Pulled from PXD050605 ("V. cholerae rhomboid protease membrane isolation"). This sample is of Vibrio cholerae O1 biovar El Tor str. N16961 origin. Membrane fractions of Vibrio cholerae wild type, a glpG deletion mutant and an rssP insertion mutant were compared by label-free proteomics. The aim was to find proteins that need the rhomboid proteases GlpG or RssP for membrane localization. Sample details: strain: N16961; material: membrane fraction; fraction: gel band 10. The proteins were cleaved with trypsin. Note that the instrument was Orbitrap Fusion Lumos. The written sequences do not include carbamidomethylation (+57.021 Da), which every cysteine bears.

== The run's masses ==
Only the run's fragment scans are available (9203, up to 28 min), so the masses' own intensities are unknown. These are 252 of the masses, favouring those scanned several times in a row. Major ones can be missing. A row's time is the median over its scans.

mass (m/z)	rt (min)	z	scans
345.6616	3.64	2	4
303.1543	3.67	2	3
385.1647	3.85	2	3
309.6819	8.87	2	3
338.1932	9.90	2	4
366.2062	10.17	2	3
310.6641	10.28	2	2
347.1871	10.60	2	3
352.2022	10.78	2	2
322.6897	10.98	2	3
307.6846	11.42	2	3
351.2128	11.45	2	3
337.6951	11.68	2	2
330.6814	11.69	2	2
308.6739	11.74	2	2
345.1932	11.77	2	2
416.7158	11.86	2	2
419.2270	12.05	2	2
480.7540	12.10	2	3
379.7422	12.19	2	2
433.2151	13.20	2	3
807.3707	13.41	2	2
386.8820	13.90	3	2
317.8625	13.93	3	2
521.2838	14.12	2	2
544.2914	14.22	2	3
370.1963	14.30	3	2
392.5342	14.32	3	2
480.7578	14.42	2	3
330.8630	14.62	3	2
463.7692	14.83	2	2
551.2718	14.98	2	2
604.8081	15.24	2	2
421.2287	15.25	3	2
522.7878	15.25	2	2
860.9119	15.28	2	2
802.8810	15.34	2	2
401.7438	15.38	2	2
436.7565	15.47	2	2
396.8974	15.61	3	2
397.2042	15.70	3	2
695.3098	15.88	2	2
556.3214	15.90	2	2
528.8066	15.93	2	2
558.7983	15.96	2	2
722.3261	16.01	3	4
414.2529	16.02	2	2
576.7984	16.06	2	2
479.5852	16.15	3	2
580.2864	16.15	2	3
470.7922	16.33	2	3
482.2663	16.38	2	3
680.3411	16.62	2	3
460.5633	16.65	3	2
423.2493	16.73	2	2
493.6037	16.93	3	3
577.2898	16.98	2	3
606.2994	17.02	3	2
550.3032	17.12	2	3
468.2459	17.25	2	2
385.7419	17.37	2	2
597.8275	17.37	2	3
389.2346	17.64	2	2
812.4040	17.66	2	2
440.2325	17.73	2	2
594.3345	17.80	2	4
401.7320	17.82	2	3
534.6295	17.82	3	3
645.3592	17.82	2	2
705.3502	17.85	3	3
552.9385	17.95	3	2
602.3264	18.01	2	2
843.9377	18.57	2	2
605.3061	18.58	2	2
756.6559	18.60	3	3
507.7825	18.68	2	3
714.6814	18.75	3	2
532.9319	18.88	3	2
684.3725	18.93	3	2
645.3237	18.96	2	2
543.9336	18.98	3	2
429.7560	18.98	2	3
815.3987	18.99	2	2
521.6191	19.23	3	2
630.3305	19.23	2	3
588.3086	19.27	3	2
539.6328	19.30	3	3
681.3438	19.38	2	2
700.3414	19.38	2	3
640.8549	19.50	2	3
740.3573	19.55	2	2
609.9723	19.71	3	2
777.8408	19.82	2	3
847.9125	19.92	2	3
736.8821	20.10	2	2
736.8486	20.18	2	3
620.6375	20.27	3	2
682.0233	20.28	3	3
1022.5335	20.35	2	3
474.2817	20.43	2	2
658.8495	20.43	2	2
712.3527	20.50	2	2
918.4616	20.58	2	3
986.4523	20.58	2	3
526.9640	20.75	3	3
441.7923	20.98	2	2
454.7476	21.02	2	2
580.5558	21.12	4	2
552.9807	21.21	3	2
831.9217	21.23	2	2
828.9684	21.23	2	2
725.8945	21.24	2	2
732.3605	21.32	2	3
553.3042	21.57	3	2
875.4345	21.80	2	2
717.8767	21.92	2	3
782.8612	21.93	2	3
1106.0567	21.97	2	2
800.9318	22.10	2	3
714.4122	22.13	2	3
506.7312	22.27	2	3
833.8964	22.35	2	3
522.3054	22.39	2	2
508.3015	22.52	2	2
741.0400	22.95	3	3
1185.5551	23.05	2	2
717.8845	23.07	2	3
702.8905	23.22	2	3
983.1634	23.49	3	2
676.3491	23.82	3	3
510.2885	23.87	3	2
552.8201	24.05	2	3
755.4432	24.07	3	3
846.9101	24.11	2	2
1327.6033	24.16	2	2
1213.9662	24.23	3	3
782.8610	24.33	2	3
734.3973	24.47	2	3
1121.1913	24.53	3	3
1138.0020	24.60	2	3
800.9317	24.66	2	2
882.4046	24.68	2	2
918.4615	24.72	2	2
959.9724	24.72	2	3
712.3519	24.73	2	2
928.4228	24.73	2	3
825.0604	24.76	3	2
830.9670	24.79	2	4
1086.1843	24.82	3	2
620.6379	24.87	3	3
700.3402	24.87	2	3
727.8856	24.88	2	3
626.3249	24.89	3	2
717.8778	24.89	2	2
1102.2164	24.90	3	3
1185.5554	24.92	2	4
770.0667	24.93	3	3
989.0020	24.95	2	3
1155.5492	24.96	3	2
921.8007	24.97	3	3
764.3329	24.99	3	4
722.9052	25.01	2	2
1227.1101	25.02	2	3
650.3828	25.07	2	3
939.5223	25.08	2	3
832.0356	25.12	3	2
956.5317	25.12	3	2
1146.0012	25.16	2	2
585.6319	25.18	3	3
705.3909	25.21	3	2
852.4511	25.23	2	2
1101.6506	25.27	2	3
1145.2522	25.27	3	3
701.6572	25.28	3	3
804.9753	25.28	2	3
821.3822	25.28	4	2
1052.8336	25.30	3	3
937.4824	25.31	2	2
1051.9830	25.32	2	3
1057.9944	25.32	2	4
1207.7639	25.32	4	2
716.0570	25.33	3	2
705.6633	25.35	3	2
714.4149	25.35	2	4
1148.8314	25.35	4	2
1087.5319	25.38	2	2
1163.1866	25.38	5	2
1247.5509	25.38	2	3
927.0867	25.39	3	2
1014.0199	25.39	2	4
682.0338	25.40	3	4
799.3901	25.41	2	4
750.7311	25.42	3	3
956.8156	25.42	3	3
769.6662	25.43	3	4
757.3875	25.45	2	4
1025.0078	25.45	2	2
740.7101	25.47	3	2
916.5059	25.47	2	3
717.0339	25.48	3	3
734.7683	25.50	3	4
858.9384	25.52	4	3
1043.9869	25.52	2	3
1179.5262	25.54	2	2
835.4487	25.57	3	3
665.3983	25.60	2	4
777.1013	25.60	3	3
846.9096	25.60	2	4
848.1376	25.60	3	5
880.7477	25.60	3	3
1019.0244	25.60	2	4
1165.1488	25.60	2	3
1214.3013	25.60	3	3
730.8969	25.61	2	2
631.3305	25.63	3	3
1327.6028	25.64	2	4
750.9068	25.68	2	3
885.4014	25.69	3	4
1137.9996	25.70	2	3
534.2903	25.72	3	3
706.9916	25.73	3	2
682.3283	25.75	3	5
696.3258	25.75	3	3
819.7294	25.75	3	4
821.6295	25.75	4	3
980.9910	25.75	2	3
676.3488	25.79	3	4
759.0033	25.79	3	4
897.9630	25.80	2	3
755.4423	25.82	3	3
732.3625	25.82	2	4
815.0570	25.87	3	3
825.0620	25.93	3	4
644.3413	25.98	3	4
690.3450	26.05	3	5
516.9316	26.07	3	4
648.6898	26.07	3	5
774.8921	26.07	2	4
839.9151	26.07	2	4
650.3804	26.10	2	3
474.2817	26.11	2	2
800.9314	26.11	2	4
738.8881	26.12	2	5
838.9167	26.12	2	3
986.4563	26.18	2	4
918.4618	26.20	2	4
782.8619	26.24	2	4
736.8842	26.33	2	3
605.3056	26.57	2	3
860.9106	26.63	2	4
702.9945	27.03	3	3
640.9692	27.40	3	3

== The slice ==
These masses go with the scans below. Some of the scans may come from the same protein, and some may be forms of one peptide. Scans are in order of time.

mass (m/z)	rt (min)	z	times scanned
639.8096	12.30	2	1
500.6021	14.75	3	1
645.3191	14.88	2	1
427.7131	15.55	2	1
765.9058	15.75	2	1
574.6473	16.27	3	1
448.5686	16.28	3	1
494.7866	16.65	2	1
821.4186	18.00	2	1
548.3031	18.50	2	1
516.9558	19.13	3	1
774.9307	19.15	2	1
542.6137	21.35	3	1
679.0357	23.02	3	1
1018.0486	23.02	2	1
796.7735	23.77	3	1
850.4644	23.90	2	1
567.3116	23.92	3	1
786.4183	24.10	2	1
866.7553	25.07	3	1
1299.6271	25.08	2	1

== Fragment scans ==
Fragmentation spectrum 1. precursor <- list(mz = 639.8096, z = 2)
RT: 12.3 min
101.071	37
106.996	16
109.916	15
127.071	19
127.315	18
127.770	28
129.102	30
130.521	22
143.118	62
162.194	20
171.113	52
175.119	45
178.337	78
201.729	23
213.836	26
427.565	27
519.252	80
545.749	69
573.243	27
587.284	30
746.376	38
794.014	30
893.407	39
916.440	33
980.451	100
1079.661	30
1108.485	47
Candidate: AVQSM(+15.99)NISQER
P(correct): 99%
Ion assignments:
- y1, 175.119
- y4, 519.252
- y6, 746.376
- y7, 893.407
- y8, 980.451
- y9, 1108.485
- b2, 171.113
- y9-H2O²⁺, 545.749
- a2, 143.118
- immonium Q, 101.071

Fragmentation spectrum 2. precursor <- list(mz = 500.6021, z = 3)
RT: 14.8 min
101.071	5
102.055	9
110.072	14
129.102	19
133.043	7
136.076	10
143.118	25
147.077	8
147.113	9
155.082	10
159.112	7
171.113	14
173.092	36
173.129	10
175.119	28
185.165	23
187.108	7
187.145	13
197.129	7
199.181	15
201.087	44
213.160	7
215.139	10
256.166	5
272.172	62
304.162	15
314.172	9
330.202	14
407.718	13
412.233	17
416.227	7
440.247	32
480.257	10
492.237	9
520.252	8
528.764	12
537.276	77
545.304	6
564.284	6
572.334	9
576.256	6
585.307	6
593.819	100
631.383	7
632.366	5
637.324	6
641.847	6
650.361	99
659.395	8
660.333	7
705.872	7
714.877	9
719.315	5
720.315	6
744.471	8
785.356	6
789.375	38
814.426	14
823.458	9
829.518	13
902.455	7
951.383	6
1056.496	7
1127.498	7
Candidate: AEIINQGDINTRR
P(correct): 99%
Ion assignments:
- y1, 175.119
- y5, 659.395
- y5²⁺, 330.202
- y7²⁺, 416.227
- y8²⁺, 480.257
- y9²⁺, 537.276
- y10²⁺, 593.819
- y11²⁺, 650.361
- y12²⁺, 714.877
- b2, 201.087
- b3, 314.172
- y9-NH3²⁺, 528.764
- y10-NH3²⁺, 585.307
- y11-NH3²⁺, 641.847
- y12-H2O²⁺, 705.872
- a2, 173.092
- immonium Q, 101.071
- immonium E, 102.055

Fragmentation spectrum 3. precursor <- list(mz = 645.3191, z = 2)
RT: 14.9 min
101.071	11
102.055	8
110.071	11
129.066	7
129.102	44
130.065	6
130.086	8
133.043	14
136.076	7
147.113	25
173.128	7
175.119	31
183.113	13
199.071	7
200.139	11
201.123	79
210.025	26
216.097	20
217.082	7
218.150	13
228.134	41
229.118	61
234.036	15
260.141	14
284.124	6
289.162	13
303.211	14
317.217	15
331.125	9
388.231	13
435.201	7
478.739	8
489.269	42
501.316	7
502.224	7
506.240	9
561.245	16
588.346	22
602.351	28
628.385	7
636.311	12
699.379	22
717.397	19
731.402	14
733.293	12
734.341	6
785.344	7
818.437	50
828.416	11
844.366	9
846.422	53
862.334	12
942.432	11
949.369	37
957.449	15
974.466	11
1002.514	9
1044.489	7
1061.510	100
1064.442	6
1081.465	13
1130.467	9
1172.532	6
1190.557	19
Candidate: VESQDEIGDVAK
P(correct): 90%
Ion assignments:
- y1, 147.113
- y2, 218.150
- y3, 317.217
- y5, 489.269
- y6, 602.351
- y7, 731.402
- y8, 846.422
- y10, 1061.510
- y11, 1190.557
- b2, 229.118
- y1-H2O, 129.102
- y1-NH3, 130.086
- y2-H2O, 200.139
- y8-H2O, 828.416
- y9-NH3, 957.449
- y9-H2O²⁺, 478.739
- y10-NH3, 1044.489
- y11-H2O, 1172.532
- a2, 201.123
- precursor-H2O²⁺, 636.311
- internal ES-H2O, 199.071
- internal SQ, 216.097
- internal ES, 217.082
- internal SQD, 331.125
- immonium Q, 101.071
- immonium E, 102.055

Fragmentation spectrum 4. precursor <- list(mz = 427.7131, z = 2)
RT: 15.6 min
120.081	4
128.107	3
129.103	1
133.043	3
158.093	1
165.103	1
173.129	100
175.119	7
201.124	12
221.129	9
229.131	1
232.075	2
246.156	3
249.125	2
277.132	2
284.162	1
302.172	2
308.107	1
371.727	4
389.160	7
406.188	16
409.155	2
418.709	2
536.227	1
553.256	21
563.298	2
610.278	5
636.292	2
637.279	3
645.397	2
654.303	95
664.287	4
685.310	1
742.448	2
Candidate: SITFCAR
P(correct): 99%
Ion assignments:
- y1, 175.119
- y2, 246.156
- y3, 406.188
- y4, 553.256
- y4²⁺, 277.132
- y5, 654.303
- b2, 201.124
- b3, 302.172
- y1-NH3, 158.093
- y2-NH3, 229.131
- y3-NH3, 389.160
- y4-NH3, 536.227
- y5-H2O, 636.292
- y5-NH3, 637.279
- b3-H2O, 284.162
- a2, 173.129
- precursor-H2O²⁺, 418.709
- internal TF-CO, 221.129
- internal CA, 232.075
- internal TF, 249.125
- internal FC, 308.107
- internal TFC, 409.155
- immonium F, 120.081
- immonium C(cam), 133.043

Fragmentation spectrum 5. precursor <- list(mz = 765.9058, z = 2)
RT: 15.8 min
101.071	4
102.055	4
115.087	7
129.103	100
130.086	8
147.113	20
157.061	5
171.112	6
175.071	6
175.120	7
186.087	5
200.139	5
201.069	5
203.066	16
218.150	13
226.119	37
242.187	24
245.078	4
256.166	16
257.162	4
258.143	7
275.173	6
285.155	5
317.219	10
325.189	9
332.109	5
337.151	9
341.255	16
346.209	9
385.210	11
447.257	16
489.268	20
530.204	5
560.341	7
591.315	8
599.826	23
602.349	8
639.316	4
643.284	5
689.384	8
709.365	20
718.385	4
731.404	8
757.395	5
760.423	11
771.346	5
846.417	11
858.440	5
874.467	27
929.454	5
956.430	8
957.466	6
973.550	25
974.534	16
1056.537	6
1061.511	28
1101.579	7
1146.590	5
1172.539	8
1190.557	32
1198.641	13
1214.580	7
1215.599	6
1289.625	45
Compared with scan 3, this peptide measures about 241.17 Da heavier. Shared peaks include that scan's y1, y2, y3, y5, y6, y8, y10 and y11.
Candidate: IKVESQDEIGDVAK
P(correct): 99%
Ion assignments:
- y1, 147.113
- y2, 218.150
- y3, 317.219
- y5, 489.268
- y6, 602.349
- y8, 846.417
- y10, 1061.511
- y11, 1190.557
- y12, 1289.625
- y13²⁺, 709.365
- b2, 242.187
- b3, 341.255
- b8, 929.454
- y1-H2O, 129.103
- y1-NH3, 130.086
- y2-H2O, 200.139
- y11-H2O, 1172.539
- precursor-NH3²⁺, 757.395
- internal IGDV, 385.210
- immonium Q, 101.071
- immonium E, 102.055
Another precursor seems to contribute: NHDYLQGQIGNPTGEDAPNKK/3 at m/z 766.04, with b4 530.204, b5 643.284, b6 771.346, b8 956.430, y10 1056.537

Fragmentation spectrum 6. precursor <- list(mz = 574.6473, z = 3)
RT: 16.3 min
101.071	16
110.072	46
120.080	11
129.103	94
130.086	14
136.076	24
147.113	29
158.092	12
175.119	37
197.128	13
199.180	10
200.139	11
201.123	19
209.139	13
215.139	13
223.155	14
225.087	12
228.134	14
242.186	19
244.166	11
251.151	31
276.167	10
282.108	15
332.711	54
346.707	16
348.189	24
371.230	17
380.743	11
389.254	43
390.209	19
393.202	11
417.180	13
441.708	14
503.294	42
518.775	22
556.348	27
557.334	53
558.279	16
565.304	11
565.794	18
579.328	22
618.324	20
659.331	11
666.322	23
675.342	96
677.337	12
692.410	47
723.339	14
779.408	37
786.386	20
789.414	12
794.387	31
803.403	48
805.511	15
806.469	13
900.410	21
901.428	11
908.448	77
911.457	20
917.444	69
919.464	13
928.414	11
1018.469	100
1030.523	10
Candidate: HLKAEIINQGDINTR
P(correct): 99%
Ion assignments:
- y1, 175.119
- y2, 276.167
- y3, 390.209
- y4, 503.294
- y5, 618.324
- y6, 675.342
- y7, 803.403
- y8, 917.444
- y9, 1030.523
- b2, 251.151
- b5, 579.328
- b6, 692.410
- b6²⁺, 346.707
- y1-NH3, 158.092
- y7-H2O²⁺, 393.202
- y8-NH3, 900.410
- a2, 223.155
- immonium Q, 101.071
- immonium H, 110.072

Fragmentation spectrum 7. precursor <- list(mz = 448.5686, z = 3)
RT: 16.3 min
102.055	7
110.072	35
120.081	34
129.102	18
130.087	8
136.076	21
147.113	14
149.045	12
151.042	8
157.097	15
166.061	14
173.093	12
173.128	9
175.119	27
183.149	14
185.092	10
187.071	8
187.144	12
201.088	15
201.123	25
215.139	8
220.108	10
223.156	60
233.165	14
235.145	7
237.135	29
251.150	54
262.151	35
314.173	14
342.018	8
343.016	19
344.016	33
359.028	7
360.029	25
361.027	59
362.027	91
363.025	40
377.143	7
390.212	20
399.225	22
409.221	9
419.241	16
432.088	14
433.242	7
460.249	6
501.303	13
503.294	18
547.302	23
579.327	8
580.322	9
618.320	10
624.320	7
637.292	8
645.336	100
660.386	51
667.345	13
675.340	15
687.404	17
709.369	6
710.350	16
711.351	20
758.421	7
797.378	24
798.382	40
Against scan 2, the neutral mass is about 156.10 Da lighter. Recurring here: scan 2's b2, b3 and y1. Moved by the same mass: that scan's y5 to 503.294 (y4 here).
Candidate: AEIINQGDINTR
P(correct): 90%
Ion assignments:
- y1, 175.119
- y3, 390.212
- y4, 503.294
- y5, 618.320
- y6, 675.340
- b2, 201.088
- b3, 314.173
- a2, 173.093
- immonium E, 102.055

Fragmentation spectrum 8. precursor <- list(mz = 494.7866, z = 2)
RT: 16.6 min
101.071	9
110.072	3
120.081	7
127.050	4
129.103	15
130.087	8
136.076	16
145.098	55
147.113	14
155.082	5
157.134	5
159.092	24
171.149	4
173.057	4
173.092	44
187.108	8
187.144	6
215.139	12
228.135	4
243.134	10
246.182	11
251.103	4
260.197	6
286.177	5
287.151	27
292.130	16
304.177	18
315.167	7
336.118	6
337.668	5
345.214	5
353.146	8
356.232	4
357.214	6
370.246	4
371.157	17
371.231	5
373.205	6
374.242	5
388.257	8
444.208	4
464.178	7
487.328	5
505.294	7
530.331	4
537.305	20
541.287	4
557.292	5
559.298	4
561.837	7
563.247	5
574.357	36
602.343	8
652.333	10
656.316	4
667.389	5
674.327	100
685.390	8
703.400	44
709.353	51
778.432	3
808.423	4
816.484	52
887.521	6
Candidate: TALESVQIK
P(correct): 99%
Ion assignments:
- y1, 147.113
- y2, 260.197
- y3, 388.257
- y4, 487.328
- y5, 574.357
- y6, 703.400
- y7, 816.484
- y8, 887.521
- b2, 173.092
- b3, 286.177
- y1-H2O, 129.103
- y1-NH3, 130.087
- y3-H2O, 370.246
- y3-NH3, 371.231
- y6-H2O, 685.390
- b2-H2O, 155.082
- a2, 145.098
- internal SVQ, 315.167
- internal ESVQ, 444.208
- immonium Q, 101.071
Another precursor seems to contribute: FRPGTDVGDYQVK/3 at m/z 494.58, with y2 246.182, b2 304.177, y3 374.242, y4 537.305, b5 559.298, y5 652.333, b6 674.327, y6 709.353, y7 808.423

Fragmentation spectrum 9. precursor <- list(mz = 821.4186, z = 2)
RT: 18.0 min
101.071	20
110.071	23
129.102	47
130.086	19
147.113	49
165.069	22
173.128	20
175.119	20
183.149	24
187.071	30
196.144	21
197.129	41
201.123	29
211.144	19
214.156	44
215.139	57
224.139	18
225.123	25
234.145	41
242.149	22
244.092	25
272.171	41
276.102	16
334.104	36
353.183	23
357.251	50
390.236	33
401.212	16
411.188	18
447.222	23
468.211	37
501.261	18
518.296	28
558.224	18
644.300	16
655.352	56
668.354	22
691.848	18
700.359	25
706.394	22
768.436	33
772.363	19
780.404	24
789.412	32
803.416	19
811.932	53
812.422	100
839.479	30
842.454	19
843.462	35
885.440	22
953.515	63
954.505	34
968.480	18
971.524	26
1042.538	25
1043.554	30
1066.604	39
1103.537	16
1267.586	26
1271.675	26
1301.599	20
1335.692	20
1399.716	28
Candidate: EIGEM(+15.99)LNALHQGVSK
P(correct): 99%
Ion assignments:
- y1, 147.113
- y2, 234.145
- y4, 390.236
- y5, 518.296
- y6, 655.352
- y7, 768.436
- y8, 839.479
- y9, 953.515
- y10, 1066.604
- y13, 1399.716
- y13²⁺, 700.359
- y1-H2O, 129.102
- y1-NH3, 130.086
- y5-NH3, 501.261
- y13-CH4SO²⁺, 668.354
- y13-NH3²⁺, 691.848
- b2-H2O, 225.123
- b4-H2O, 411.188
- b5-H2O, 558.224
- a2, 215.139
- precursor-H2O²⁺, 812.422
- immonium Q, 101.071
- immonium H, 110.071

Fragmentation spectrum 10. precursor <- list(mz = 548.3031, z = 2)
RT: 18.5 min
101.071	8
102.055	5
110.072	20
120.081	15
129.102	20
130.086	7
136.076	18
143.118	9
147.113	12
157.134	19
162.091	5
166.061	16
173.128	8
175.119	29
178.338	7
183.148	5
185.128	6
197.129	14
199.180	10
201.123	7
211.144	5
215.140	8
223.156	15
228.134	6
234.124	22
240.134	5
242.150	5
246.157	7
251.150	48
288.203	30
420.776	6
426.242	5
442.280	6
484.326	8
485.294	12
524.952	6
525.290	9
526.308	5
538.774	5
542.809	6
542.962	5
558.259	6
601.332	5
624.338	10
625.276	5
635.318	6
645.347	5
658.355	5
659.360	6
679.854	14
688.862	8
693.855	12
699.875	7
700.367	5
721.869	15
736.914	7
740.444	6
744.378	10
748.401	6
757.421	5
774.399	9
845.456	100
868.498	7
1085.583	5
Candidate: LHPLMTDIR
P(correct): 99%
Ion assignments:
- y1, 175.119
- y2, 288.203
- y5, 635.318
- y6, 748.401
- y7, 845.456
- b2, 251.150
- a2, 223.156
- internal PLMTD, 558.259
- immonium H, 110.072

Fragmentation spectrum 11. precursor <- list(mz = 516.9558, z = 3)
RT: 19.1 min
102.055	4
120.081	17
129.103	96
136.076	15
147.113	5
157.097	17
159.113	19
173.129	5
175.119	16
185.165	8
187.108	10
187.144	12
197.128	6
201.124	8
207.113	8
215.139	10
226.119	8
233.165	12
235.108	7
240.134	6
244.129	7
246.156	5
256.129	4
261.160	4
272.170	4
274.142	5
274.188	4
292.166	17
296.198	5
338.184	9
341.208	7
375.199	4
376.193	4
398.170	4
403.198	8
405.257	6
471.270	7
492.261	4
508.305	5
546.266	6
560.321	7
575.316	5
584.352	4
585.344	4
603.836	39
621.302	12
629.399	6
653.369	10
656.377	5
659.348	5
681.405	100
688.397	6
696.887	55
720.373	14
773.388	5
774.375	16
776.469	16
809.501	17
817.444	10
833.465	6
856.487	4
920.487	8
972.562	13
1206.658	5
Candidate: GVSVSFYKPIAQPR
P(correct): 99%
Ion assignments:
- y1, 175.119
- y2, 272.170
- y4, 471.270
- y5, 584.352
- y6, 681.405
- y6²⁺, 341.208
- y7, 809.501
- y7²⁺, 405.257
- y8, 972.562
- y9²⁺, 560.321
- y10, 1206.658
- y10²⁺, 603.836
- y11²⁺, 653.369
- y12²⁺, 696.887
- b2, 157.097
- b3, 244.129
- b11²⁺, 575.316
- b3-H2O, 226.119
- a2, 129.103
- internal VS-CO, 159.113
- internal VS, 187.108
- internal SF-CO, 207.113
- internal SF, 235.108
- internal SVS-H2O, 256.129
- internal SVS, 274.142
- internal YK, 292.166
- internal SFY, 398.170
- immonium F, 120.081
- immonium Y, 136.076
Another precursor seems to contribute: ISIVEIM(+15.99)GR/2 at m/z 517.29, with b2 201.124, y4 492.261, y5 621.302, y6 720.373, y8 920.487

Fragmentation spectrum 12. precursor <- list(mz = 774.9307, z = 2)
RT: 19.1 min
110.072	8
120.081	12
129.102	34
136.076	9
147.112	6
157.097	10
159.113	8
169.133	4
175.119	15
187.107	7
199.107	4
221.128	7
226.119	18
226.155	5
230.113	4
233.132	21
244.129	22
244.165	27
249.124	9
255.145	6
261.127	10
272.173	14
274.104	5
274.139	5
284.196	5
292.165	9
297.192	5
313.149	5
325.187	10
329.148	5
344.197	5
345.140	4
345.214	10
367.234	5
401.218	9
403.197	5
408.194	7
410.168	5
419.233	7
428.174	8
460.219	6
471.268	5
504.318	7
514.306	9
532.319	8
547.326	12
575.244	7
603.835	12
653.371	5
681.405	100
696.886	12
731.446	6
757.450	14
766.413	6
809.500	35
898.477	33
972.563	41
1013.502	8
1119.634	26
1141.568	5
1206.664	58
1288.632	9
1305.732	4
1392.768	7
Same neutral mass as scan 11, at another charge and at about the same time. Shared peaks include that scan's y4, y6, y7, y8, y10, y10²⁺, y11²⁺ and y12²⁺.
Candidate: GVSVSFYKPIAQPR
P(correct): 99%
Ion assignments:
- y1, 175.119
- y2, 272.173
- y4, 471.268
- y6, 681.405
- y7, 809.500
- y8, 972.563
- y9, 1119.634
- y10, 1206.664
- y10²⁺, 603.835
- y11, 1305.732
- y11²⁺, 653.371
- y12, 1392.768
- y12²⁺, 696.886
- b2, 157.097
- b3, 244.129
- y2-NH3, 255.145
- b3-H2O, 226.119
- b4-H2O, 325.187
- a2, 129.102
- precursor-NH3²⁺, 766.413
- internal VS-CO, 159.113
- internal VS, 187.107
- internal KP, 226.155
- internal SVS, 274.139
- internal YK, 292.165
- immonium F, 120.081
- immonium Y, 136.076

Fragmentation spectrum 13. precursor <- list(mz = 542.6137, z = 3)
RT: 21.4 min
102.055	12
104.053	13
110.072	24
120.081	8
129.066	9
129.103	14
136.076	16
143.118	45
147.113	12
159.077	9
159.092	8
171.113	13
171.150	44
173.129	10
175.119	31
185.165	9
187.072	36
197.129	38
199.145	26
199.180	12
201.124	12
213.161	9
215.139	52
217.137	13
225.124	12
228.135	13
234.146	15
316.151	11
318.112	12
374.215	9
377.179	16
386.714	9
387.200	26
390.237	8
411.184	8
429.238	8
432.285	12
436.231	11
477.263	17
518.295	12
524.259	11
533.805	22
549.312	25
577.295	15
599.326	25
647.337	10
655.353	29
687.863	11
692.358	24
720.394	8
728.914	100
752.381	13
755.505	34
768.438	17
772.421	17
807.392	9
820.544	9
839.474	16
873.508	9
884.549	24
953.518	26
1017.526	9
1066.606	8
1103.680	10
Compared with scan 9, this peptide measures about 16.00 Da lighter. Shared peaks include scan 9's y2, y4, y5, y6, y7, y8, y9 and y10. Moved by the same mass, divided by the ion's charge: that scan's y13²⁺ to 692.358.
Candidate: EIGEMLNALHQGVSK
P(correct): 99%
Ion assignments:
- y1, 147.113
- y2, 234.146
- y4, 390.237
- y5, 518.295
- y6, 655.353
- y7, 768.438
- y8, 839.474
- y9, 953.518
- y9²⁺, 477.263
- y10, 1066.606
- y10²⁺, 533.805
- y11²⁺, 599.326
- y13²⁺, 692.358
- y1-H2O, 129.103
- b2-H2O, 225.124
- b4-H2O, 411.184
- a1, 102.055
- a2, 215.139
- internal GEM, 318.112
- internal NALH, 436.231
- immonium M, 104.053
- immonium H, 110.072

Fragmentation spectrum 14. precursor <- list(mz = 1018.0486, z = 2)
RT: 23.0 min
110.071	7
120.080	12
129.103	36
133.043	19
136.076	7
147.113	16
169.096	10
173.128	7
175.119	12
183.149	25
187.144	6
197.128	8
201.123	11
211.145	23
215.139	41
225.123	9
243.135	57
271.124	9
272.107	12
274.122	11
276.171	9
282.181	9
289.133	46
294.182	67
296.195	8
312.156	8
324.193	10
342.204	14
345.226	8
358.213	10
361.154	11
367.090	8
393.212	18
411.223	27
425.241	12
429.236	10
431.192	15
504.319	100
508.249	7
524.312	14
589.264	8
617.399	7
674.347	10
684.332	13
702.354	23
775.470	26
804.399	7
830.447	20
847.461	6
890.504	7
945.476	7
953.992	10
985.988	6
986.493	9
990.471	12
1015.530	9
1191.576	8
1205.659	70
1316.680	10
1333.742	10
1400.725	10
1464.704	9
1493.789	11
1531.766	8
Candidate: ELVSLCKPAFDTGLPIFK
P(correct): 99%
Ion assignments:
- y1, 147.113
- y2, 294.182
- y4, 504.319
- y5, 617.399
- y7, 775.470
- y8, 890.504
- y11, 1205.659
- y12, 1333.742
- y13, 1493.789
- y15²⁺, 847.461
- b2, 243.135
- b3, 342.204
- b4, 429.236
- b6, 702.354
- b7, 830.447
- y1-H2O, 129.103
- y2-H2O, 276.171
- b2-H2O, 225.123
- b3-H2O, 324.193
- b4-H2O, 411.223
- b5-H2O, 524.312
- b6-H2O, 684.332
- a2, 215.139
- internal PA, 169.096
- internal SL-CO, 173.128
- internal LP-CO, 183.149
- internal SL, 201.123
- internal LP, 211.145
- internal LC, 274.122
- internal CK, 289.133
- internal PIF, 358.213
- internal SLC, 361.154
- internal PAFD, 431.192
- internal PAFDTG, 589.264
- immonium F, 120.080
- immonium C(cam), 133.043

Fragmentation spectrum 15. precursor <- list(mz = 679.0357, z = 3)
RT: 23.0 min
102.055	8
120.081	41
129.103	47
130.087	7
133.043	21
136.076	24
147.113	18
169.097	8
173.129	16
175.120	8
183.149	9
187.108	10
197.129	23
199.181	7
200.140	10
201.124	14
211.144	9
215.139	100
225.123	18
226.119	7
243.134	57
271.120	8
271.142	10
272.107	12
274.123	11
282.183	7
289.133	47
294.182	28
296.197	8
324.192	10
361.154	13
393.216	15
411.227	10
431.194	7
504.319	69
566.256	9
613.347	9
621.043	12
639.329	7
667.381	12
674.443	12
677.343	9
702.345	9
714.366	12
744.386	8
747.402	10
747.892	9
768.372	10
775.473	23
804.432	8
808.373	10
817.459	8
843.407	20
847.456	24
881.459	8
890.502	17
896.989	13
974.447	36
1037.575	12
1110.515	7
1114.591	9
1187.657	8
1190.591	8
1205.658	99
The same neutral mass as scan 14, at another charge and at about the same time. Recurring here: scan 14's b6, y1, y2, y4, y7, y8, y11 and y15²⁺.
Candidate: ELVSLCKPAFDTGLPIFK
P(correct): 99%
Ion assignments:
- y1, 147.113
- y2, 294.182
- y4, 504.319
- y7, 775.473
- y8, 890.502
- y9, 1037.575
- y11, 1205.658
- y12²⁺, 667.381
- y13²⁺, 747.402
- y15²⁺, 847.456
- y16²⁺, 896.989
- b2, 243.134
- b6, 702.345
- y1-H2O, 129.103
- y1-NH3, 130.087
- y11-H2O, 1187.657
- b2-H2O, 225.123
- b3-H2O, 324.192
- b4-H2O, 411.227
- a1, 102.055
- a2, 215.139
- internal PA, 169.097
- internal SL-CO, 173.129
- internal LP-CO, 183.149
- internal VS, 187.108
- internal SL, 201.124
- internal LP, 211.144
- internal LC, 274.123
- internal CK, 289.133
- internal SLC, 361.154
- internal PAFD, 431.194
- immonium F, 120.081
- immonium C(cam), 133.043

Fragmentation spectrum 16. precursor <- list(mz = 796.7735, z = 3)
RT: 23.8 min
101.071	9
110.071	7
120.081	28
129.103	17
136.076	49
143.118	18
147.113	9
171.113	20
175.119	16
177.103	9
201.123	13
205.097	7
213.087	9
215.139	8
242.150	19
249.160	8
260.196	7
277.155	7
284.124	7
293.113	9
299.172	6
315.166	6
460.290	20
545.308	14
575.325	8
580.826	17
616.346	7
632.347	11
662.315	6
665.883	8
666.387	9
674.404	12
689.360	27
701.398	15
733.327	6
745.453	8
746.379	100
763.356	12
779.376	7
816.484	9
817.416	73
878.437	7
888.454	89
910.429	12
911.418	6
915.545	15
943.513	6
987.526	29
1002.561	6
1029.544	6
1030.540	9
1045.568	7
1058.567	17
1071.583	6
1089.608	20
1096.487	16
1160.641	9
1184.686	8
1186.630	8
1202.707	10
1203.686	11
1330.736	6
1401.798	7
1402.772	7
Candidate: GIAPLQHVVSSLQAVAAGGGDLTAR
P(correct): 99%
Ion assignments:
- y1, 175.119
- y4, 460.290
- y5, 575.325
- y6, 632.347
- y7, 689.360
- y8, 746.379
- y9, 817.416
- y10, 888.454
- y11, 987.526
- y12, 1058.567
- y13, 1186.630
- b2, 171.113
- b3, 242.150
- b8, 816.484
- b9, 915.545
- b10, 1002.561
- b11, 1089.608
- b11²⁺, 545.308
- b12, 1202.707
- b13, 1330.736
- b13²⁺, 665.883
- b14, 1401.798
- b14²⁺, 701.398
- b11-H2O, 1071.583
- b12-H2O, 1184.686
- a2, 143.118
- internal SL, 201.123
- internal LT, 215.139
- internal QAV, 299.172
- internal PLQHVV, 674.404
- immonium Q, 101.071
- immonium H, 110.071
- b13²⁺+i, 666.387

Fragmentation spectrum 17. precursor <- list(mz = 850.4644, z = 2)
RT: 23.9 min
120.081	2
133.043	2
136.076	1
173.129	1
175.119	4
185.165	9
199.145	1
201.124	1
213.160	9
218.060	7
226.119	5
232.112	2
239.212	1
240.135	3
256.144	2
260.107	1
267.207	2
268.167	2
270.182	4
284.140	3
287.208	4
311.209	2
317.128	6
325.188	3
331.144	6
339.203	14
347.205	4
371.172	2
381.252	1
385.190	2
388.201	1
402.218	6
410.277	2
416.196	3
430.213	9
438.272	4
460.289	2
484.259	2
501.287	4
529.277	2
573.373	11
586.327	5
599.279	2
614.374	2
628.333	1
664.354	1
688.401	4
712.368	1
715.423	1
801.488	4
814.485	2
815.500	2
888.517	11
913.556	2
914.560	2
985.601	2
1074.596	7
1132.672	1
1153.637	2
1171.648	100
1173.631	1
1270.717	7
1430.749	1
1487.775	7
Candidate: VLGCVPWSIDLIATR
P(correct): 99%
Ion assignments:
- y1, 175.119
- y3, 347.205
- y4, 460.289
- y5, 573.373
- y6, 688.401
- y7, 801.488
- y8, 888.517
- y9, 1074.596
- y10, 1171.648
- y10²⁺, 586.327
- y11, 1270.717
- y12, 1430.749
- y13, 1487.775
- b2, 213.160
- b3, 270.182
- b4, 430.213
- b5, 529.277
- y10-H2O, 1153.637
- a2, 185.165
- a4, 402.218
- a5, 501.287
- internal SI-CO, 173.129
- internal SI, 201.124
- internal GC, 218.060
- internal CV-CO, 232.112
- internal PW-CO, 256.144
- internal CV, 260.107
- internal PW, 284.140
- internal GCV, 317.128
- internal LGC, 331.144
- internal PWS, 371.172
- internal PWSI, 484.259
- internal PWSIDL, 712.368
- immonium C(cam), 133.043

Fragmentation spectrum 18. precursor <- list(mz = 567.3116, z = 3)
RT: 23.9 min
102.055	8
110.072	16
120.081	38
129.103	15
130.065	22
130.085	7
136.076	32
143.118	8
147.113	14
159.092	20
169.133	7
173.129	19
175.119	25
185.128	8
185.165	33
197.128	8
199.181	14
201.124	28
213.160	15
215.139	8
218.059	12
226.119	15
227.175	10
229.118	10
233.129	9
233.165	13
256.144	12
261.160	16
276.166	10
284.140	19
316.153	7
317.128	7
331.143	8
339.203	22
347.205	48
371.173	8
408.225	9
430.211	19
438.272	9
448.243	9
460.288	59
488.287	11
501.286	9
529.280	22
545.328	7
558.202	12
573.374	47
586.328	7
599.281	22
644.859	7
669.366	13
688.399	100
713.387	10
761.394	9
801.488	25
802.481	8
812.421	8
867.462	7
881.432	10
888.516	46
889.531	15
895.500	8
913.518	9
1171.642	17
The same neutral mass as scan 17, at another charge and at about the same time. Shared peaks include that scan's y3, y4, y5, y6, y7, y8, y10 and y10²⁺.
Candidate: VLGCVPWSIDLIATR
P(correct): 99%
Ion assignments:
- y1, 175.119
- y2, 276.166
- y3, 347.205
- y4, 460.288
- y5, 573.374
- y6, 688.399
- y7, 801.488
- y8, 888.516
- y10, 1171.642
- y10²⁺, 586.328
- b2, 213.160
- b4, 430.211
- b5, 529.280
- b7, 812.421
- b8-H2O, 881.432
- a2, 185.165
- a5, 501.286
- internal VP-CO, 169.133
- internal SI-CO, 173.129
- internal IA, 185.128
- internal VP, 197.128
- internal LI-CO, 199.181
- internal SI, 201.124
- internal GC, 218.059
- internal LI, 227.175
- internal ID, 229.118
- internal PW-CO, 256.144
- internal PW, 284.140
- internal SID, 316.153
- internal GCV, 317.128
- internal LGC, 331.143
- internal PWS, 371.173
- internal PWSID, 599.281
- immonium W, 159.092

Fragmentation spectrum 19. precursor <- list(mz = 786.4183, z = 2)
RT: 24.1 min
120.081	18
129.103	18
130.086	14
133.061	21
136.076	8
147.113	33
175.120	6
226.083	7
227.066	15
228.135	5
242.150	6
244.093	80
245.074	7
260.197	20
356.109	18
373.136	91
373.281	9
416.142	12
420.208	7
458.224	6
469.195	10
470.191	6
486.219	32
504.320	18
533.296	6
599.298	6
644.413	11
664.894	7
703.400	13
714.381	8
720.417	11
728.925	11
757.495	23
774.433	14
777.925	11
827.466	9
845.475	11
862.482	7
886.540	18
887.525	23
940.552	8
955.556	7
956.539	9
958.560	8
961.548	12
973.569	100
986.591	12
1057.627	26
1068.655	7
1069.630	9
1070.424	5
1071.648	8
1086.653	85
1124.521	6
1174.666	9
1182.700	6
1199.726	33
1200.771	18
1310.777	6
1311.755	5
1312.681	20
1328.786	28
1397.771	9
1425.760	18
Candidate: DENGVAVIAGLIDASK
P(correct): 99%
Ion assignments:
- y1, 147.113
- y4, 420.208
- y5, 533.296
- y7, 703.400
- y8, 774.433
- y9, 887.525
- y10, 986.591
- y11, 1057.627
- b2, 245.074
- b4, 416.142
- y1-H2O, 129.103
- y1-NH3, 130.086
- b2-H2O, 227.066
Another precursor seems to contribute: DQELLSEIRDLLK/2 at m/z 786.44, with b2 244.093, y2 260.197, b3 373.136, y3 373.281, b4 486.219, y5 644.413, y6 757.495, y7 886.540, y8 973.569, y9 1086.653, b11 1312.681, y11 1328.786, b12 1425.760

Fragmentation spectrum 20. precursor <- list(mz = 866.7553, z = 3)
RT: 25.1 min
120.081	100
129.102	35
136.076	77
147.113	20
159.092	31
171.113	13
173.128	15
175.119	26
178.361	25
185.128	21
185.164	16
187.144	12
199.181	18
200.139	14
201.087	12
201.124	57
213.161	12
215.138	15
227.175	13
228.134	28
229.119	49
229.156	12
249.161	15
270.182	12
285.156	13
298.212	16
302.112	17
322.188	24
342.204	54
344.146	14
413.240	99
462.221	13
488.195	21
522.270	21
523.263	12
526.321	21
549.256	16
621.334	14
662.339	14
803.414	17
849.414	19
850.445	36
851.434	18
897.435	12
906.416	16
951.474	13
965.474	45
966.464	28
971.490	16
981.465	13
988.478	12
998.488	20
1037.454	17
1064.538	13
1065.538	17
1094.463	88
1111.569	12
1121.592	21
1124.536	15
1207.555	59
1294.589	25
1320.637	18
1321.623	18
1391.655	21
Candidate: WDWVLGTGIYIDDVDTQVAEFR
P(correct): 90%
Ion assignments:
- y1, 175.119
- y2, 322.188
- y4, 522.270
- y5, 621.334
- y7, 850.445
- y8, 965.474
- y9, 1064.538
- y11, 1294.589
- b2, 302.112
- b3, 488.195
- b8-H2O, 897.435
- internal VLG, 270.182
- internal IDD, 344.146
- immonium F, 120.081
- immonium Y, 136.076
- immonium W, 159.092
- y9+i, 1065.538
Another precursor seems to contribute: DIIAILGMDELSEADK/2 at m/z 866.94, with y1 147.113, b2 229.119, b3 342.204, b4 413.240, y4 462.221, b5 526.321, y5 549.256, y6 662.339, y10 1094.463, y11 1207.555, y12 1320.637

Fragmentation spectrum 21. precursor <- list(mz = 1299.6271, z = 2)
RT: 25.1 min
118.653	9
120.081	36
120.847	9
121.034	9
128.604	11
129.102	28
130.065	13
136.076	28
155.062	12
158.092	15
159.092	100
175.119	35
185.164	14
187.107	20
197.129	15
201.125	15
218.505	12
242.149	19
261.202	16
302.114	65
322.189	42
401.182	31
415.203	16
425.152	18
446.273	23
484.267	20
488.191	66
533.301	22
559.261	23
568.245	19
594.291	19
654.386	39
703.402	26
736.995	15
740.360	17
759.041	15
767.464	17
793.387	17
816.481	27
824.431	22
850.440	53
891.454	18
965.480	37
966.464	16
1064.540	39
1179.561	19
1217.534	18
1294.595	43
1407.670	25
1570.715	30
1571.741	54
The same neutral mass as scan 20, in a different charge state and at about the same time. Recurring here: that scan's b2, b3, y1, y2, y7, y8, y9 and y11.
Candidate: WDWVLGTGIYIDDVDTQVAEFR
P(correct): 99%
Ion assignments:
- y1, 175.119
- y2, 322.189
- y7, 850.440
- y8, 965.480
- y9, 1064.540
- y10, 1179.561
- y11, 1294.595
- y12, 1407.670
- y13, 1570.715
- b2, 302.114
- b3, 488.191
- y1-NH3, 158.092
- internal DWV, 401.182
- immonium F, 120.081
- immonium Y, 136.076
- immonium W, 159.092

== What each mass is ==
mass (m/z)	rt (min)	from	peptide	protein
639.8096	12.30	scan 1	AVQSM(+15.99)NISQER	Methyl-accepting chemotaxis protein (Q9KVD0)
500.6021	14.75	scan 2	AEIINQGDINTRR	pta
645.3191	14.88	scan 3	VESQDEIGDVAK	Methyl-accepting chemotaxis protein (Q9KVD0)
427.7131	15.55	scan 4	SITFCAR	pta
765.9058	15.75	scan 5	IKVESQDEIGDVAK	Methyl-accepting chemotaxis protein (Q9KVD0)
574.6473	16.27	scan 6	HLKAEIINQGDINTR	pta
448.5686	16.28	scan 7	AEIINQGDINTR	pta
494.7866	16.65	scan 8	TALESVQIK	Methyl-accepting chemotaxis protein (Q9KVD0)
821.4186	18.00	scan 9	EIGEM(+15.99)LNALHQGVSK	Methyl-accepting chemotaxis protein (Q9KVD0)
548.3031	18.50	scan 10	LHPLMTDIR	Methyl-accepting chemotaxis protein (Q9KVD0)
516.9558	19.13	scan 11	GVSVSFYKPIAQPR	pta
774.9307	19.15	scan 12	GVSVSFYKPIAQPR	pta
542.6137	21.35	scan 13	EIGEMLNALHQGVSK	Methyl-accepting chemotaxis protein (Q9KVD0)
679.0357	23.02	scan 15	ELVSLCKPAFDTGLPIFK	pta
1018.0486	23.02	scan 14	ELVSLCKPAFDTGLPIFK	pta
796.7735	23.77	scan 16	GIAPLQHVVSSLQAVAAGGGDLTAR	Methyl-accepting chemotaxis protein (Q9KVD0)
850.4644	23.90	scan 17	VLGCVPWSIDLIATR	pta
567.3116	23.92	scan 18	VLGCVPWSIDLIATR	pta
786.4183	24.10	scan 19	DENGVAVIAGLIDASK	Methyl-accepting chemotaxis protein (Q9KVD0)
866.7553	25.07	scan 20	WDWVLGTGIYIDDVDTQVAEFR	Methyl-accepting chemotaxis protein (Q9KVD0)
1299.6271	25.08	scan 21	WDWVLGTGIYIDDVDTQVAEFR	Methyl-accepting chemotaxis protein (Q9KVD0)

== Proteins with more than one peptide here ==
- Scans 1, 3, 5, 8, 9, 10, 13, 16, 19, 20 and 21: 9 peptides of Methyl-accepting chemotaxis protein (VC_0216, Q9KVD0). These scans cover residues 132-147, 178-199, 235-273, 282-290, 449-474 and 478-486 of its 564 residues.
- Scans 2, 4, 6, 7, 11, 12, 14, 15, 17 and 18: 7 peptides of Phosphate acetyltransferase (pta, Q9KT08). These scans cover residues 31-44, 216-230, 237-252, 255-261 and 313-330 of its 714 residues.